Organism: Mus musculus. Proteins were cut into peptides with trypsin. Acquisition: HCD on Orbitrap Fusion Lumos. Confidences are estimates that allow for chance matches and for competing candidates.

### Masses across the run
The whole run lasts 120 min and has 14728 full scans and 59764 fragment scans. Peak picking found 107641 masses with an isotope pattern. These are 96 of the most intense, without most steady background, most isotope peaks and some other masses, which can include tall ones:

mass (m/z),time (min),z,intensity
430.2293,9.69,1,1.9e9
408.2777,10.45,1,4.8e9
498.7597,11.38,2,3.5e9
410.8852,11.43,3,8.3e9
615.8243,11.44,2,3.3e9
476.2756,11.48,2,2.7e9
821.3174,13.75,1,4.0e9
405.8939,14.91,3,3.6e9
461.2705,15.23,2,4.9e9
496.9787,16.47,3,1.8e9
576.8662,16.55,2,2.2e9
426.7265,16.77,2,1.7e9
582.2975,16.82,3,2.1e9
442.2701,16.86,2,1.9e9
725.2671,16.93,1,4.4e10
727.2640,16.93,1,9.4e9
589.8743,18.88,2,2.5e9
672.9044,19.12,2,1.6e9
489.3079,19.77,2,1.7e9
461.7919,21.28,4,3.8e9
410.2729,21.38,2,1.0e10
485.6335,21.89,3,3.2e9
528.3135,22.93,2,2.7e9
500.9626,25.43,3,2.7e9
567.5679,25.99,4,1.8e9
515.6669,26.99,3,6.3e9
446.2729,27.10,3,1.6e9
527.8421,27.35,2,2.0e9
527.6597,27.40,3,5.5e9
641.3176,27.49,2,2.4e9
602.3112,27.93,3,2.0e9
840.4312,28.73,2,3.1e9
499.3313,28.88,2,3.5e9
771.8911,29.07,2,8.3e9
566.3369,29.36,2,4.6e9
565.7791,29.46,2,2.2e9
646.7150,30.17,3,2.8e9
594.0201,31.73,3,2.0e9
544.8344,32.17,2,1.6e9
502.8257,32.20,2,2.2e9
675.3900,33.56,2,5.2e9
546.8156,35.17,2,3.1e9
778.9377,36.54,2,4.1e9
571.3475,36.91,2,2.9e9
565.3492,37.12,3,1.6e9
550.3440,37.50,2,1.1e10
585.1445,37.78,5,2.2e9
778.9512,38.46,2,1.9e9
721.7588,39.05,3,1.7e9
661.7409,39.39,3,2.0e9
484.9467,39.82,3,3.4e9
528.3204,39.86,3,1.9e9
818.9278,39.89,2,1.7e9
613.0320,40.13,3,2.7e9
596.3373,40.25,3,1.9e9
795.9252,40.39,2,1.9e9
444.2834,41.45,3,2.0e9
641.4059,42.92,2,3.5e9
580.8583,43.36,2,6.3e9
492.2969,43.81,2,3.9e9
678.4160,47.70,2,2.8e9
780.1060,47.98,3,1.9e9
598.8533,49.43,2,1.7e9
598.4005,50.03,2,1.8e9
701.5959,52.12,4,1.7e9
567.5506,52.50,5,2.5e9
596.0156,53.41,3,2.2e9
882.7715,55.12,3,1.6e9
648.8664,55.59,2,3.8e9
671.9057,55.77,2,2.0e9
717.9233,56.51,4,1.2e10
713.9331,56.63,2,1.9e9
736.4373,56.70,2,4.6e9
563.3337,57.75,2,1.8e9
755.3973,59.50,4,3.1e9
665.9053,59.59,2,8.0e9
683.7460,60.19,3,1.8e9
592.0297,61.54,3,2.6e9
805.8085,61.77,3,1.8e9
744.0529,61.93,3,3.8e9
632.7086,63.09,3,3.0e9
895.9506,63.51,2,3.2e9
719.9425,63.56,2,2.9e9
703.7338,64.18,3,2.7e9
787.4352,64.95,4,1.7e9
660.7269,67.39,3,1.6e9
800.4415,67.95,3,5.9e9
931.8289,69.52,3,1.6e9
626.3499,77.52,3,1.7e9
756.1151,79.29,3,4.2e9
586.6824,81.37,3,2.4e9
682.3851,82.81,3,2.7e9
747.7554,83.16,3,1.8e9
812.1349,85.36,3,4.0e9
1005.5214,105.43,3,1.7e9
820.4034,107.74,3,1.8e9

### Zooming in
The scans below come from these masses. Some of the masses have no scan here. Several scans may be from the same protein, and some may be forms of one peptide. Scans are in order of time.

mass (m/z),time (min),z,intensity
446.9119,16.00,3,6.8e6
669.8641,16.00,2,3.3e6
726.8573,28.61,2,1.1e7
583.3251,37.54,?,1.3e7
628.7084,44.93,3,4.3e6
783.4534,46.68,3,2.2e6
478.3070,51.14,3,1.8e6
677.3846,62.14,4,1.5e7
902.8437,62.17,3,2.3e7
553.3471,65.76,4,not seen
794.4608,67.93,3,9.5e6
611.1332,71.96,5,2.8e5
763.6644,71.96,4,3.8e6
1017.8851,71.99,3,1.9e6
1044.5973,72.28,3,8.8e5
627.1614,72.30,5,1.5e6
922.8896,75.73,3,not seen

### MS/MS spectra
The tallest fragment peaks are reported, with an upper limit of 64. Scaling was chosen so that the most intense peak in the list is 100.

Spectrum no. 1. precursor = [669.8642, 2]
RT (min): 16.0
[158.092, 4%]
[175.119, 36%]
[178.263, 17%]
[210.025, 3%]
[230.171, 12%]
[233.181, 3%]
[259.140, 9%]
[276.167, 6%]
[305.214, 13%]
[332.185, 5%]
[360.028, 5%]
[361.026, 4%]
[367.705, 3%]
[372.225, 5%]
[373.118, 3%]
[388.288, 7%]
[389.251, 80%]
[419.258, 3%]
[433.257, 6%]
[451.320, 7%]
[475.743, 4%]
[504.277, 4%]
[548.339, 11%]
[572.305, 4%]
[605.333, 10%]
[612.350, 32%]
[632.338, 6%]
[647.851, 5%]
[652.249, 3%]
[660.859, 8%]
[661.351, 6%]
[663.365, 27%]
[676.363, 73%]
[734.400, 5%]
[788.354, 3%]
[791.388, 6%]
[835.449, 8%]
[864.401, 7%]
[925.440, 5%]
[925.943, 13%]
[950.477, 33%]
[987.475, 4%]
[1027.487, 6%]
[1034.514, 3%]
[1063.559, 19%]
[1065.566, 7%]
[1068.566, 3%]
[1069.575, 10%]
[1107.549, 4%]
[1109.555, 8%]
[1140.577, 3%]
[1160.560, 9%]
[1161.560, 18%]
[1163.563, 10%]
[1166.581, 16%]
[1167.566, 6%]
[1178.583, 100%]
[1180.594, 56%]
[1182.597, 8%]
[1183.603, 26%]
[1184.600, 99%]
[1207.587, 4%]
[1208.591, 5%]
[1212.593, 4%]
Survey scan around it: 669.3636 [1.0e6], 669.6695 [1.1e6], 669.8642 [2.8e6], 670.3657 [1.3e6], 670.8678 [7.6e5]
Annotation:
y1-NH3 158.092
y1 175.119
y2-NH3 259.140
y2 276.167
tag ion 305.214
b4²⁺ 367.705
y3-NH3 372.225
y3 389.251
b6²⁺ 475.743
y4 504.277
b2 548.339
y8²⁺ 612.350
p-H2O²⁺ 660.859
p-NH3²⁺ 661.351
b3 663.365
y6 676.363
b4 734.400
y7 791.388
b5 835.449
b6 950.477
b7 1063.559
Likeliest peptide: DK(+304.21)DATDLTR [99%]

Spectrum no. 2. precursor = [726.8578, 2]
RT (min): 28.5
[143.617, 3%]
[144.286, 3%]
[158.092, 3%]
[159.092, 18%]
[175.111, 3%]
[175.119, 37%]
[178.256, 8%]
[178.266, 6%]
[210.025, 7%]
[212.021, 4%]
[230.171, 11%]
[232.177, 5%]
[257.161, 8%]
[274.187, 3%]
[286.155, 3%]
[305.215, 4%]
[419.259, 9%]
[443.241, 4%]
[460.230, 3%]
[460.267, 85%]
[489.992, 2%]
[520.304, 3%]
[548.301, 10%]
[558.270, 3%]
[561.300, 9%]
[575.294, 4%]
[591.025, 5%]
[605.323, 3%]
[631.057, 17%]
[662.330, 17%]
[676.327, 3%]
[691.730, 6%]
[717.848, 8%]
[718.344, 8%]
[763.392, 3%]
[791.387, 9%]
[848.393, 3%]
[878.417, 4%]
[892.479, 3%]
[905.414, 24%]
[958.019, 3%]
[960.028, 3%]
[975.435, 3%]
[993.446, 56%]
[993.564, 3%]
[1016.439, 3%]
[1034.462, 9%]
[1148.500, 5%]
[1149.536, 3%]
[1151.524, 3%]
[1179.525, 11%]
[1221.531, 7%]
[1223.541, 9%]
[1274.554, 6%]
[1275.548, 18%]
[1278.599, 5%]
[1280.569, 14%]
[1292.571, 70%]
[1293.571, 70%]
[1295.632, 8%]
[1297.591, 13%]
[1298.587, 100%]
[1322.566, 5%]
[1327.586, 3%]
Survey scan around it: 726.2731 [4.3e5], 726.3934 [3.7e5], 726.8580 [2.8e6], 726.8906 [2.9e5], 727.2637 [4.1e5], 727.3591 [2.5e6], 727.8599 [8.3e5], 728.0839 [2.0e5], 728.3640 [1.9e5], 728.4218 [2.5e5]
Annotation:
y1-NH3 158.092
imm(W) 159.092
y1 175.119
y2-NH3 257.161
y2 274.187
int. WV 286.155
tag ion 305.215
b1 419.259
y3-NH3 443.241
y3 460.267
a2 520.304
b2 548.301
y4-NH3 558.270
y4 575.294
b3 605.323
p-H2O²⁺ 717.848
p-NH3²⁺ 718.344
a5 763.392
b5 791.387
y7 848.393
b6 878.417
y8 905.414
b7-H2O 975.435
b7 993.446
y9-H2O 1016.439
y9 1034.462
a8 1151.524
b8 1179.525
b9 1278.599
Likeliest peptide: (+304.21)-NEGGESDWVR [99%]

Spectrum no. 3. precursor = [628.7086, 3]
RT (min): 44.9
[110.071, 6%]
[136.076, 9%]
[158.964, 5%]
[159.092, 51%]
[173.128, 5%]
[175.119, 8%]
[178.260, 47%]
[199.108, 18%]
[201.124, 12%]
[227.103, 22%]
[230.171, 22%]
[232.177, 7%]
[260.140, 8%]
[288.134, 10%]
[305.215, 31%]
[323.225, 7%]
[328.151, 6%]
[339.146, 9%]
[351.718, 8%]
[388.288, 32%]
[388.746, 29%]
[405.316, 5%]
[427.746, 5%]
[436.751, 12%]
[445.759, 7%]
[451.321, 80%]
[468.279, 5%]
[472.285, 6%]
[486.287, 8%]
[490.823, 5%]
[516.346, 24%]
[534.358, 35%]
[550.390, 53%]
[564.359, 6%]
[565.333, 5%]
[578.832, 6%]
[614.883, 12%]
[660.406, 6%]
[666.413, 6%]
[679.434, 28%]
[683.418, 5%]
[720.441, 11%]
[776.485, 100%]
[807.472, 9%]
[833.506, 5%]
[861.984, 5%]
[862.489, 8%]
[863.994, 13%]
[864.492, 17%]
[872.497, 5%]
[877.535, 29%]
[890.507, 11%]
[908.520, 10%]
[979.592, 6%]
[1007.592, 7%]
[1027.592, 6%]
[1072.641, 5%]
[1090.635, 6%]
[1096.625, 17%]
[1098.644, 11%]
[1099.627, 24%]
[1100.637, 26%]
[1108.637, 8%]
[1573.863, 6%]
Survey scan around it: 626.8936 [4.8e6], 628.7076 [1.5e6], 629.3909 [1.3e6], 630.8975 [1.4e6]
Annotation:
imm(W) 159.092
int. TV-CO 173.128
int. TP 199.108
int. TV 201.124
int. PE 227.103
int. TW-CO 260.140
int. TW 288.134
tag ion 305.215
int. TPE 328.151
b3-H2O²⁺ 351.718
y4²⁺ 388.746
a1 405.316
b5-H2O²⁺ 445.759
y1 451.321
b2-H2O 516.346
b2 534.358
y2 550.390
y3 679.434
b3 720.441
y4 776.485
b4 807.472
y5 877.535
b5-H2O 890.507
b5 908.520
a6 979.592
b6 1007.592
b7-H2O 1090.635
b7 1108.637
Likeliest peptide: K(+304.21)TWSTVTPEVK(+304.21) [90%]; alternatively (+304.21)-KTWSTVTPEVK(+304.21) [10%]

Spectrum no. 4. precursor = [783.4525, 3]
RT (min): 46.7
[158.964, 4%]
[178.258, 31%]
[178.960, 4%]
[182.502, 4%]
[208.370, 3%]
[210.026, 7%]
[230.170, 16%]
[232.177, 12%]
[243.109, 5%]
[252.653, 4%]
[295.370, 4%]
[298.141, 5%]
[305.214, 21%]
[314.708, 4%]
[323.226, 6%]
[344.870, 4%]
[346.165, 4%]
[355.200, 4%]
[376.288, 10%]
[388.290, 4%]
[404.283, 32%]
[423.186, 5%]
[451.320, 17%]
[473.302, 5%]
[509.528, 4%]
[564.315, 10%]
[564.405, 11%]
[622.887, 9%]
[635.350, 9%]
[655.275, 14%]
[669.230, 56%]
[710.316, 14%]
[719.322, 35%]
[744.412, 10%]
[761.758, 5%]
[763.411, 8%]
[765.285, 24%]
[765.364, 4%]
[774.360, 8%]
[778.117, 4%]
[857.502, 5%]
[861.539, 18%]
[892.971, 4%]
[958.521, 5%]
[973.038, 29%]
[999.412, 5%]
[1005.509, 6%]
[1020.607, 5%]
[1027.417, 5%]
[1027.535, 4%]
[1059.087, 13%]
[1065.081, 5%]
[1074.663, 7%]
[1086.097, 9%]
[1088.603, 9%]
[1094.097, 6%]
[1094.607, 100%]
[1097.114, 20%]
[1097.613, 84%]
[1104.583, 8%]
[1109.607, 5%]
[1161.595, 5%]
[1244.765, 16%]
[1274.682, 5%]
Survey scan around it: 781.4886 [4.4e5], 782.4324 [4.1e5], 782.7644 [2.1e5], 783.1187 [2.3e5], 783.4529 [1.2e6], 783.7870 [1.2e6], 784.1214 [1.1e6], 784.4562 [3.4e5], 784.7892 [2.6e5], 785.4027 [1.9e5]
Annotation:
int. PAE 298.141
tag ion 305.214
a1 376.288
b1 404.283
y1 451.320
b2 564.315
y2 564.405
y9²⁺ 622.887
b3 635.350
b11²⁺ 744.412
b4 763.411
y13²⁺ 857.502
y5 861.539
b14²⁺ 892.971
y15²⁺ 973.038
b6 1005.509
y7 1074.663
b7 1104.583
b8 1161.595
y9 1244.765
b9 1274.682
Likeliest peptide: (+304.21)-VC(+57.02)AQNQVGIGRPAELK(+304.21) [99%]

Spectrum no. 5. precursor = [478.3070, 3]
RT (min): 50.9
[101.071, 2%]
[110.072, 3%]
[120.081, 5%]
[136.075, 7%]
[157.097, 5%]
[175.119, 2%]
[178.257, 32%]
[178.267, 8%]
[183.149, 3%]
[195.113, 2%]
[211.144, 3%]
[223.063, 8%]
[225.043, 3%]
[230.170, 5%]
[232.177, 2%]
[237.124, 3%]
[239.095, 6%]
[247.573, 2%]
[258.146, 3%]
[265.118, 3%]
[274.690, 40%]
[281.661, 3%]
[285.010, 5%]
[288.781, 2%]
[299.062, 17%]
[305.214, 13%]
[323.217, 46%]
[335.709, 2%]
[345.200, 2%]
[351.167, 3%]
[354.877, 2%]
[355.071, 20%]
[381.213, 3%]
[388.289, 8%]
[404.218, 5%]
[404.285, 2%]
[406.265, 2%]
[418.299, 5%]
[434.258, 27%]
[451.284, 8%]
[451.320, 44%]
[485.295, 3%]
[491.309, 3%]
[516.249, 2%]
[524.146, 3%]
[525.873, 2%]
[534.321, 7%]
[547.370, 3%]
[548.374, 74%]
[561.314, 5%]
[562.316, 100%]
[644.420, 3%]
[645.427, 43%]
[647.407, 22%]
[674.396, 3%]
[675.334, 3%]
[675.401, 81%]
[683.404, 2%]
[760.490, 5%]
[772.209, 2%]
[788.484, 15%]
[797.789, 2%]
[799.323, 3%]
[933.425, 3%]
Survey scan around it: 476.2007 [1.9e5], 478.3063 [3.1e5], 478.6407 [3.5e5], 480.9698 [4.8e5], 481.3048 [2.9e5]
Annotation:
imm(Q) 101.071
int. LP-CO 183.149
int. PP 195.113
int. LP 211.144
y2²⁺ 274.690
tag ion 305.214
y3²⁺ 323.217
a1 406.265
b1 434.258
y1 451.320
a2 534.321
y2 548.374
b2 562.316
y3 645.427
a3 647.407
b3 675.401
a4 760.490
b4 788.484
Likeliest peptide: (+304.21)-EQLLPPK(+304.21) [99%]

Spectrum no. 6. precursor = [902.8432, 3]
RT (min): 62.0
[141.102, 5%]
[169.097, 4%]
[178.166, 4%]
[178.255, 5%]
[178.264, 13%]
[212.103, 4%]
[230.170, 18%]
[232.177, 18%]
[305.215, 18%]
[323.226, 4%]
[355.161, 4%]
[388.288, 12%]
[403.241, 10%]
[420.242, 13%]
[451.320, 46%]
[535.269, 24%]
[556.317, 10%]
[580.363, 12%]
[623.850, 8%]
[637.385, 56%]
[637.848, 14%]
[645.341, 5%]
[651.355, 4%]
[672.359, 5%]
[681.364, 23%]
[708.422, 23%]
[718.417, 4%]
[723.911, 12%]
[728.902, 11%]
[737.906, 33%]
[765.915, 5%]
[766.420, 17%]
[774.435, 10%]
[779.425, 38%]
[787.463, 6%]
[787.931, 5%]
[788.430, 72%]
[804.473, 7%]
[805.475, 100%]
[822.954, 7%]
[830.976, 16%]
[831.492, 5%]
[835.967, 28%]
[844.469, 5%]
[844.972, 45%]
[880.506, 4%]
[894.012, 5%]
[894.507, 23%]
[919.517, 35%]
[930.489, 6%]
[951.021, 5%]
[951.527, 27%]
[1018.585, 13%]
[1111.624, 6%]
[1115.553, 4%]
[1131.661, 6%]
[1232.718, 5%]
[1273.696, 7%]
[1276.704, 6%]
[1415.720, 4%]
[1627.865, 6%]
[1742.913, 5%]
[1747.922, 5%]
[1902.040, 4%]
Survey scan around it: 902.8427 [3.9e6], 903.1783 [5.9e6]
Annotation:
int. PA-CO 141.102
int. PA 169.097
int. NP 212.103
tag ion 305.215
int. PAGE 355.161
y5²⁺ 403.241
b1 420.242
y1 451.320
b2 535.269
b5²⁺ 556.317
y2 580.363
y3 637.385
b6²⁺ 637.848
b7-H2O²⁺ 672.359
b7²⁺ 681.364
y4 708.422
b8-H2O²⁺ 728.902
b8²⁺ 737.906
b9-H2O²⁺ 779.425
y5-H2O 787.463
b9²⁺ 788.430
y5 805.475
b10-H2O²⁺ 835.967
b10²⁺ 844.972
b11²⁺ 894.507
y6 919.517
b12²⁺ 951.527
y7 1018.585
b5 1111.624
y8 1131.661
y9 1232.718
b12 1902.040
Likeliest peptide: (+304.21)-DDSGK(+304.21)YSLTLVNPAGEK(+304.21) [99%]

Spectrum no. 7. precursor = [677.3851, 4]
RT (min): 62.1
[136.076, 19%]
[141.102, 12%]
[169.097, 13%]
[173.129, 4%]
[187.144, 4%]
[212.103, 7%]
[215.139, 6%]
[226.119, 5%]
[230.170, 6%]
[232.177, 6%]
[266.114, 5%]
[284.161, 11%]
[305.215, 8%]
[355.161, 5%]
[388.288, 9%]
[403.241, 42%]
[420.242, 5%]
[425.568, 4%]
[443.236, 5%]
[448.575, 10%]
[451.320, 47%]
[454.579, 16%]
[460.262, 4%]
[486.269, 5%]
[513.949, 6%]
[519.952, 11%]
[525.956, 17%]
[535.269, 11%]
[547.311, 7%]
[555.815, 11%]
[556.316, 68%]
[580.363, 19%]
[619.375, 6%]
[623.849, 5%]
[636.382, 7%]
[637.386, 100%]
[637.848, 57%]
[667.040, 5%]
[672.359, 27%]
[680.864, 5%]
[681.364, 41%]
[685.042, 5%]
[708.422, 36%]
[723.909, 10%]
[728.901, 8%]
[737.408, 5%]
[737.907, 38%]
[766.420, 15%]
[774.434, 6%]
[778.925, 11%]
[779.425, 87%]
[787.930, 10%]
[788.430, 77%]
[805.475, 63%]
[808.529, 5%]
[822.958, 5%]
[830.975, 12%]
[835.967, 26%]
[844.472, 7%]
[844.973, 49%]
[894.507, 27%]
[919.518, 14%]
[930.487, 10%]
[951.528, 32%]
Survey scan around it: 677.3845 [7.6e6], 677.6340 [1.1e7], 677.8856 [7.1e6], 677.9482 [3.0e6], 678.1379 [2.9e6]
Same neutral mass as scan 6, at another charge and at about the same time. Recurring here: scan 6's b12²⁺, y1, y2, y3, y4, y5, y5²⁺ and y6.
Annotation:
imm(Y) 136.076
int. PA-CO 141.102
int. PA 169.097
int. LT-CO 187.144
int. NP 212.103
int. LT 215.139
int. PAG 226.119
tag ion 305.215
int. PAGE 355.161
y5²⁺ 403.241
b1 420.242
y1 451.320
y6²⁺ 460.262
b2 535.269
b5-H2O²⁺ 547.311
b5²⁺ 556.316
y2 580.363
y3-H2O 619.375
y3 637.386
b6²⁺ 637.848
b7-H2O²⁺ 672.359
b7²⁺ 681.364
y4 708.422
b8-H2O²⁺ 728.901
b8²⁺ 737.907
b9-H2O²⁺ 779.425
b9²⁺ 788.430
y5 805.475
b10-H2O²⁺ 835.967
b10²⁺ 844.973
b11²⁺ 894.507
y6 919.518
b12²⁺ 951.528
Likeliest peptide: (+304.21)-DDSGK(+304.21)YSLTLVNPAGEK(+304.21) [99%]

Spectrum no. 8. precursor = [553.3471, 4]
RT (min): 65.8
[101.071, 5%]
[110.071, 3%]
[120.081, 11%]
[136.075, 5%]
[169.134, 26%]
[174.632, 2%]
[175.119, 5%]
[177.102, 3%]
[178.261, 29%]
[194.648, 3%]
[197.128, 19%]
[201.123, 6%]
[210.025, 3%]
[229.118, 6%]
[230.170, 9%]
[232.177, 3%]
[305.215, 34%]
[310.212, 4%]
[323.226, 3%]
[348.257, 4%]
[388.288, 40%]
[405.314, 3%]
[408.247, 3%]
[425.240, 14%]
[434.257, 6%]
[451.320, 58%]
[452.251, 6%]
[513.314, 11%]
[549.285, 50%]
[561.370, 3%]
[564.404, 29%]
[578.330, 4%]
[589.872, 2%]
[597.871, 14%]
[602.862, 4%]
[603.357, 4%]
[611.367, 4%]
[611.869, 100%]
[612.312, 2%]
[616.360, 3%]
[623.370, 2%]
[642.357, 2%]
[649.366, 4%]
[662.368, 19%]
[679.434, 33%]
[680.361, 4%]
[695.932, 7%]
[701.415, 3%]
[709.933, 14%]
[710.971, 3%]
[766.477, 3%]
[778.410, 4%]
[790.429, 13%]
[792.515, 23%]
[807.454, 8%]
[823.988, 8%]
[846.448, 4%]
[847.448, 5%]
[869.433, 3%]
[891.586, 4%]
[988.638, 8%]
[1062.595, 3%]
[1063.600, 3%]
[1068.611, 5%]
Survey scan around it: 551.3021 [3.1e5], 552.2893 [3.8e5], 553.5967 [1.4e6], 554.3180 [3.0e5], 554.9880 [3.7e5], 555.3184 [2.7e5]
Annotation:
imm(Q) 101.071
int. PV-CO 169.134
int. PV 197.128
int. DL-CO 201.123
int. DL 229.118
tag ion 305.215
int. PVL 310.212
int. PVLD 425.240
b1 434.257
y1 451.320
b2 549.285
int. QK(+304.21) 561.370
y2 564.404
b5-H2O²⁺ 602.862
b5-NH3²⁺ 603.357
b5²⁺ 611.869
b3 662.368
y3 679.434
b7-NH3²⁺ 701.415
b7²⁺ 709.933
y7²⁺ 710.971
b8²⁺ 766.477
b4 790.429
y4 792.515
b9²⁺ 823.988
y5 891.586
y6 988.638
Likeliest peptide: (+304.21)-EDLQK(+304.21)PVLDLK(+304.21) [99%]

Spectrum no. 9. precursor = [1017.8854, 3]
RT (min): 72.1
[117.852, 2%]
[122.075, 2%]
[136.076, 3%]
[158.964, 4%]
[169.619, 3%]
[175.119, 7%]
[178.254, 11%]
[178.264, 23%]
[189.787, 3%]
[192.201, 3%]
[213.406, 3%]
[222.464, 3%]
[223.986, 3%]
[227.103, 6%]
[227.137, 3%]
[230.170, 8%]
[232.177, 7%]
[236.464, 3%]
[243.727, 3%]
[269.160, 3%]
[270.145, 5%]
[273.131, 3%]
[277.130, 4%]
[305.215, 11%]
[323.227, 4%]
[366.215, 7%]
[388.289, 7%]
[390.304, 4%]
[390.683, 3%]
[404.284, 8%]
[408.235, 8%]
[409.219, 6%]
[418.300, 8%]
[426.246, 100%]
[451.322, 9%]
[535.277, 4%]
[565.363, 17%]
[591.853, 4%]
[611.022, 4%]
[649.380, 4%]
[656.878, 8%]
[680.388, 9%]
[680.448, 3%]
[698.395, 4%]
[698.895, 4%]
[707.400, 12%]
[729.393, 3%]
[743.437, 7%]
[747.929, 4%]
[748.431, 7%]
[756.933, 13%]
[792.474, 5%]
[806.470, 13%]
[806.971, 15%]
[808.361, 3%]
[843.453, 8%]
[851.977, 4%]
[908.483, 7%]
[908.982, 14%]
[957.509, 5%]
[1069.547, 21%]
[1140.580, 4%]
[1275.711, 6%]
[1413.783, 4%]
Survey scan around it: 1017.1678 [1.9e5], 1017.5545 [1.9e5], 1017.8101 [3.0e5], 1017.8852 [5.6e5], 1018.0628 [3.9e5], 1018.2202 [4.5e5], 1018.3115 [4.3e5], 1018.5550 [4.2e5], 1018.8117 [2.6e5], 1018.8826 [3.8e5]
Annotation:
imm(Y) 136.076
tag ion 305.215
b1 404.284
y1 451.322
y7²⁺ 535.277
y3 565.363
int. SK(+304.21)E 649.380
b6²⁺ 656.878
y4 680.388
b7-H2O²⁺ 698.395
b7-NH3²⁺ 698.895
b7²⁺ 707.400
b8-H2O²⁺ 747.929
b8-H2O²⁺ isotope 748.431
b8²⁺ 756.933
b9²⁺ 806.470
b9²⁺ isotope 806.971
y5 843.453
y7 1069.547
y8 1140.580
b7 1413.783
Likeliest peptide: (+304.21)-VSK(+304.21)EEMTVVWNAPEYDGGK(+304.21) [99%]

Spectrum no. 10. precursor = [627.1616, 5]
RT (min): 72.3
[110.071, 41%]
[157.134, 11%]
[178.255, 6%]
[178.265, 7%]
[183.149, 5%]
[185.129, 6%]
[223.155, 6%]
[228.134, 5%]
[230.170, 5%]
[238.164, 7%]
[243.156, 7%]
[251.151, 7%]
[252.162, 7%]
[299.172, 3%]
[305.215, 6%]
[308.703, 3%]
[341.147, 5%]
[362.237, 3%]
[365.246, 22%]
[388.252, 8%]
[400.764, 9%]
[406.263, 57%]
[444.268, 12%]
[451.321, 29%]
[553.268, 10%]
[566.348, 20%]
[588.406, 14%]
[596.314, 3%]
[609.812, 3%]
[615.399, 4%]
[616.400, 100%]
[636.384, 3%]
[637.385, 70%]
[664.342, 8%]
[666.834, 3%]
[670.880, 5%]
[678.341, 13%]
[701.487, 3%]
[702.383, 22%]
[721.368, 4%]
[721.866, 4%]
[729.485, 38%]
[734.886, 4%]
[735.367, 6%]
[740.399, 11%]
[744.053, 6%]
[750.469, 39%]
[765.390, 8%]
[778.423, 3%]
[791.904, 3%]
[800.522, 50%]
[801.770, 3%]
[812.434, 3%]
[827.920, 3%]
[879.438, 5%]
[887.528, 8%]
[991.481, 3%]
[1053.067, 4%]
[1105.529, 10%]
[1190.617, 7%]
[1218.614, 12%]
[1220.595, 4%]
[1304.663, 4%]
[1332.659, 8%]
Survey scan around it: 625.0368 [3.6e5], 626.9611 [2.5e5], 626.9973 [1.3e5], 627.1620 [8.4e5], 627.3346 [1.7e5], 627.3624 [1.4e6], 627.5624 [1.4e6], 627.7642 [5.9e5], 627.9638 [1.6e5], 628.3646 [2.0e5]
Annotation:
imm(H) 110.071
int. LA-CO 157.134
int. LA 185.129
int. LH-CO 223.155
int. IN 228.134
int. LH 251.151
int. AIN 299.172
tag ion 305.215
int. PEN 341.147
b1 406.263
y5²⁺ 444.268
y1 451.321
y2 566.348
a3 588.406
b3 616.400
y3 637.385
y9²⁺ 670.880
a4 701.487
y16³⁺ 702.383
b4 729.485
y17³⁺ 740.399
y4 750.469
b5 800.522
y19³⁺ 801.770
y12²⁺ 812.434
y5 887.528
y16²⁺ 1053.067
Likeliest peptide: (+304.21)-TPILAINPIDRPGEPENLHIADK(+304.21) [99%]

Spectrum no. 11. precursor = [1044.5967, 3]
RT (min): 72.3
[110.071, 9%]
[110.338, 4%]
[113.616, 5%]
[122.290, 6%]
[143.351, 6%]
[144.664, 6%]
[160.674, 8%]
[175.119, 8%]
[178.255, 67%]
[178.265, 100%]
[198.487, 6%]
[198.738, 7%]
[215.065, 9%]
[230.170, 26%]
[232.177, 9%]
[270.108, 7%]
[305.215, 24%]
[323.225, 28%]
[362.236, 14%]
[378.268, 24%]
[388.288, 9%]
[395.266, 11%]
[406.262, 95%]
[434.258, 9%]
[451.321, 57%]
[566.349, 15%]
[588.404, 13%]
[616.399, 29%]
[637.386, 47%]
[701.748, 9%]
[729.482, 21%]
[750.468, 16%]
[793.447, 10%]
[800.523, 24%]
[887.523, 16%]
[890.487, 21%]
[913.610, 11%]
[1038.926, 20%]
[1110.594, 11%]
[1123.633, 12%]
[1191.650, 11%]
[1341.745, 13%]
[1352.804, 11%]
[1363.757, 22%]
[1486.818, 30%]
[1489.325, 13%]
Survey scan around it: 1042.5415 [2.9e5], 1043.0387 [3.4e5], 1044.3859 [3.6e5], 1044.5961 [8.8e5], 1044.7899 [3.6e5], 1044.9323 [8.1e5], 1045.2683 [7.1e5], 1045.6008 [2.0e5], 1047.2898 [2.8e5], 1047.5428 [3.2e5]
Same neutral mass as scan 10, at another charge and at about the same time. Shared peaks include that scan's b3, b4, b5, y1, y2, y3, y4 and y5.
Annotation:
imm(H) 110.071
tag ion 305.215
a1 378.268
int. PILA 395.266
b1 406.262
y1 451.321
y2 566.349
a3 588.404
b3 616.399
y3 637.386
b4 729.482
y4 750.468
b5 800.523
y5 887.523
y13²⁺ 890.487
b6 913.610
p-NH3³⁺ 1038.926
b19²⁺ 1191.650
b10 1352.804
y22²⁺ 1363.757
Likeliest peptide: (+304.21)-TPILAINPIDRPGEPENLHIADK(+304.21) [99%]

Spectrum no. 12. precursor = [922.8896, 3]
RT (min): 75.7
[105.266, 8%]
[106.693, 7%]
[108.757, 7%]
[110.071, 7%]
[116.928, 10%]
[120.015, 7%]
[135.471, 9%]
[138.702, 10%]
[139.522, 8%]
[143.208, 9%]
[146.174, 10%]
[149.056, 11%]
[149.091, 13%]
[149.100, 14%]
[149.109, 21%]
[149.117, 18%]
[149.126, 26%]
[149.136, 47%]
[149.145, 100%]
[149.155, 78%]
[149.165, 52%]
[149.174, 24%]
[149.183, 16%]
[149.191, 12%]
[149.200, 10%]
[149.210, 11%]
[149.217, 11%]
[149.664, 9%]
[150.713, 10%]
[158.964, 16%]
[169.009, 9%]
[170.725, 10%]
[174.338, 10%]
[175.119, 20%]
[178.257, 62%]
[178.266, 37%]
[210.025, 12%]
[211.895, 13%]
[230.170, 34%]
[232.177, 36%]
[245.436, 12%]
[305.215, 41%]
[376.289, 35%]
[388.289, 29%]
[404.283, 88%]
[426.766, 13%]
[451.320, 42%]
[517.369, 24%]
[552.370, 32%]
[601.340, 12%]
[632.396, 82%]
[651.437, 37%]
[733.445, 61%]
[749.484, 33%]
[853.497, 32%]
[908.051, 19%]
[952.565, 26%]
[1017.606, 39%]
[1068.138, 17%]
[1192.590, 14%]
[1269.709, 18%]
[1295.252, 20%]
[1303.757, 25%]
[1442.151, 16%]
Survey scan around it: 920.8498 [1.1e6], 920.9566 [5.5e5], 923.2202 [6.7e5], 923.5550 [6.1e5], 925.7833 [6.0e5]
Annotation:
tag ion 305.215
a1 376.289
b1 404.283
y1 451.320
b2 517.369
y2 552.370
b3 632.396
y3 651.437
b4 733.445
y8²⁺ 749.484
y5 853.497
b12²⁺ 908.051
y6 952.565
y14²⁺ 1017.606
y15²⁺ 1068.138
b10 1269.709
Likeliest peptide: (+304.21)-VLDTPGPVADLK(+304.21)VSDVTK(+304.21) [99%]

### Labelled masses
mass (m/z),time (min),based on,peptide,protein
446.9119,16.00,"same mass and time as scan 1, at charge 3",DK(+304.21)DATDLTR,Ttn
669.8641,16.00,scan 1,DK(+304.21)DATDLTR,Ttn
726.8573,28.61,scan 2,(+304.21)-NEGGESDWVR,Ttn
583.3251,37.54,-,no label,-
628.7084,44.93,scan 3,K(+304.21)TWSTVTPEVK(+304.21) (site uncertain),Ttn
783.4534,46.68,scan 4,(+304.21)-VC(+57.02)AQNQVGIGRPAELK(+304.21),Ttn
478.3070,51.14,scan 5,(+304.21)-EQLLPPK(+304.21),Ttn
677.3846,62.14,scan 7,(+304.21)-DDSGK(+304.21)YSLTLVNPAGEK(+304.21),Ttn
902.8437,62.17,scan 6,(+304.21)-DDSGK(+304.21)YSLTLVNPAGEK(+304.21),Ttn
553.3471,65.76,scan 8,(+304.21)-EDLQK(+304.21)PVLDLK(+304.21),Ttn
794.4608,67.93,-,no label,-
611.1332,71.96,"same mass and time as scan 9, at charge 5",(+304.21)-VSK(+304.21)EEMTVVWNAPEYDGGK(+304.21),Ttn
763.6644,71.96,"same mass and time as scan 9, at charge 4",(+304.21)-VSK(+304.21)EEMTVVWNAPEYDGGK(+304.21),Ttn
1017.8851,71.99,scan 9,(+304.21)-VSK(+304.21)EEMTVVWNAPEYDGGK(+304.21),Ttn
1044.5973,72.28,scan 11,(+304.21)-TPILAINPIDRPGEPENLHIADK(+304.21),Ttn
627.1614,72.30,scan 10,(+304.21)-TPILAINPIDRPGEPENLHIADK(+304.21),Ttn
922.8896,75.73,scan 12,(+304.21)-VLDTPGPVADLK(+304.21)VSDVTK(+304.21),Ttn

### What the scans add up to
- Scans 1, 2, 3, 4, 5, 6, 7, 8, 9, 10, 11 and 12: 10 peptides of Titin (Ttn, A2ASS6). These scans cover residues 19879-19901, 19968-19977, 19985-19995, 20027-20035, 20196-20214, 20366-20381, 20460-20476, 20484-20501, 20532-20542 and 20684-20690 of its 35213 residues.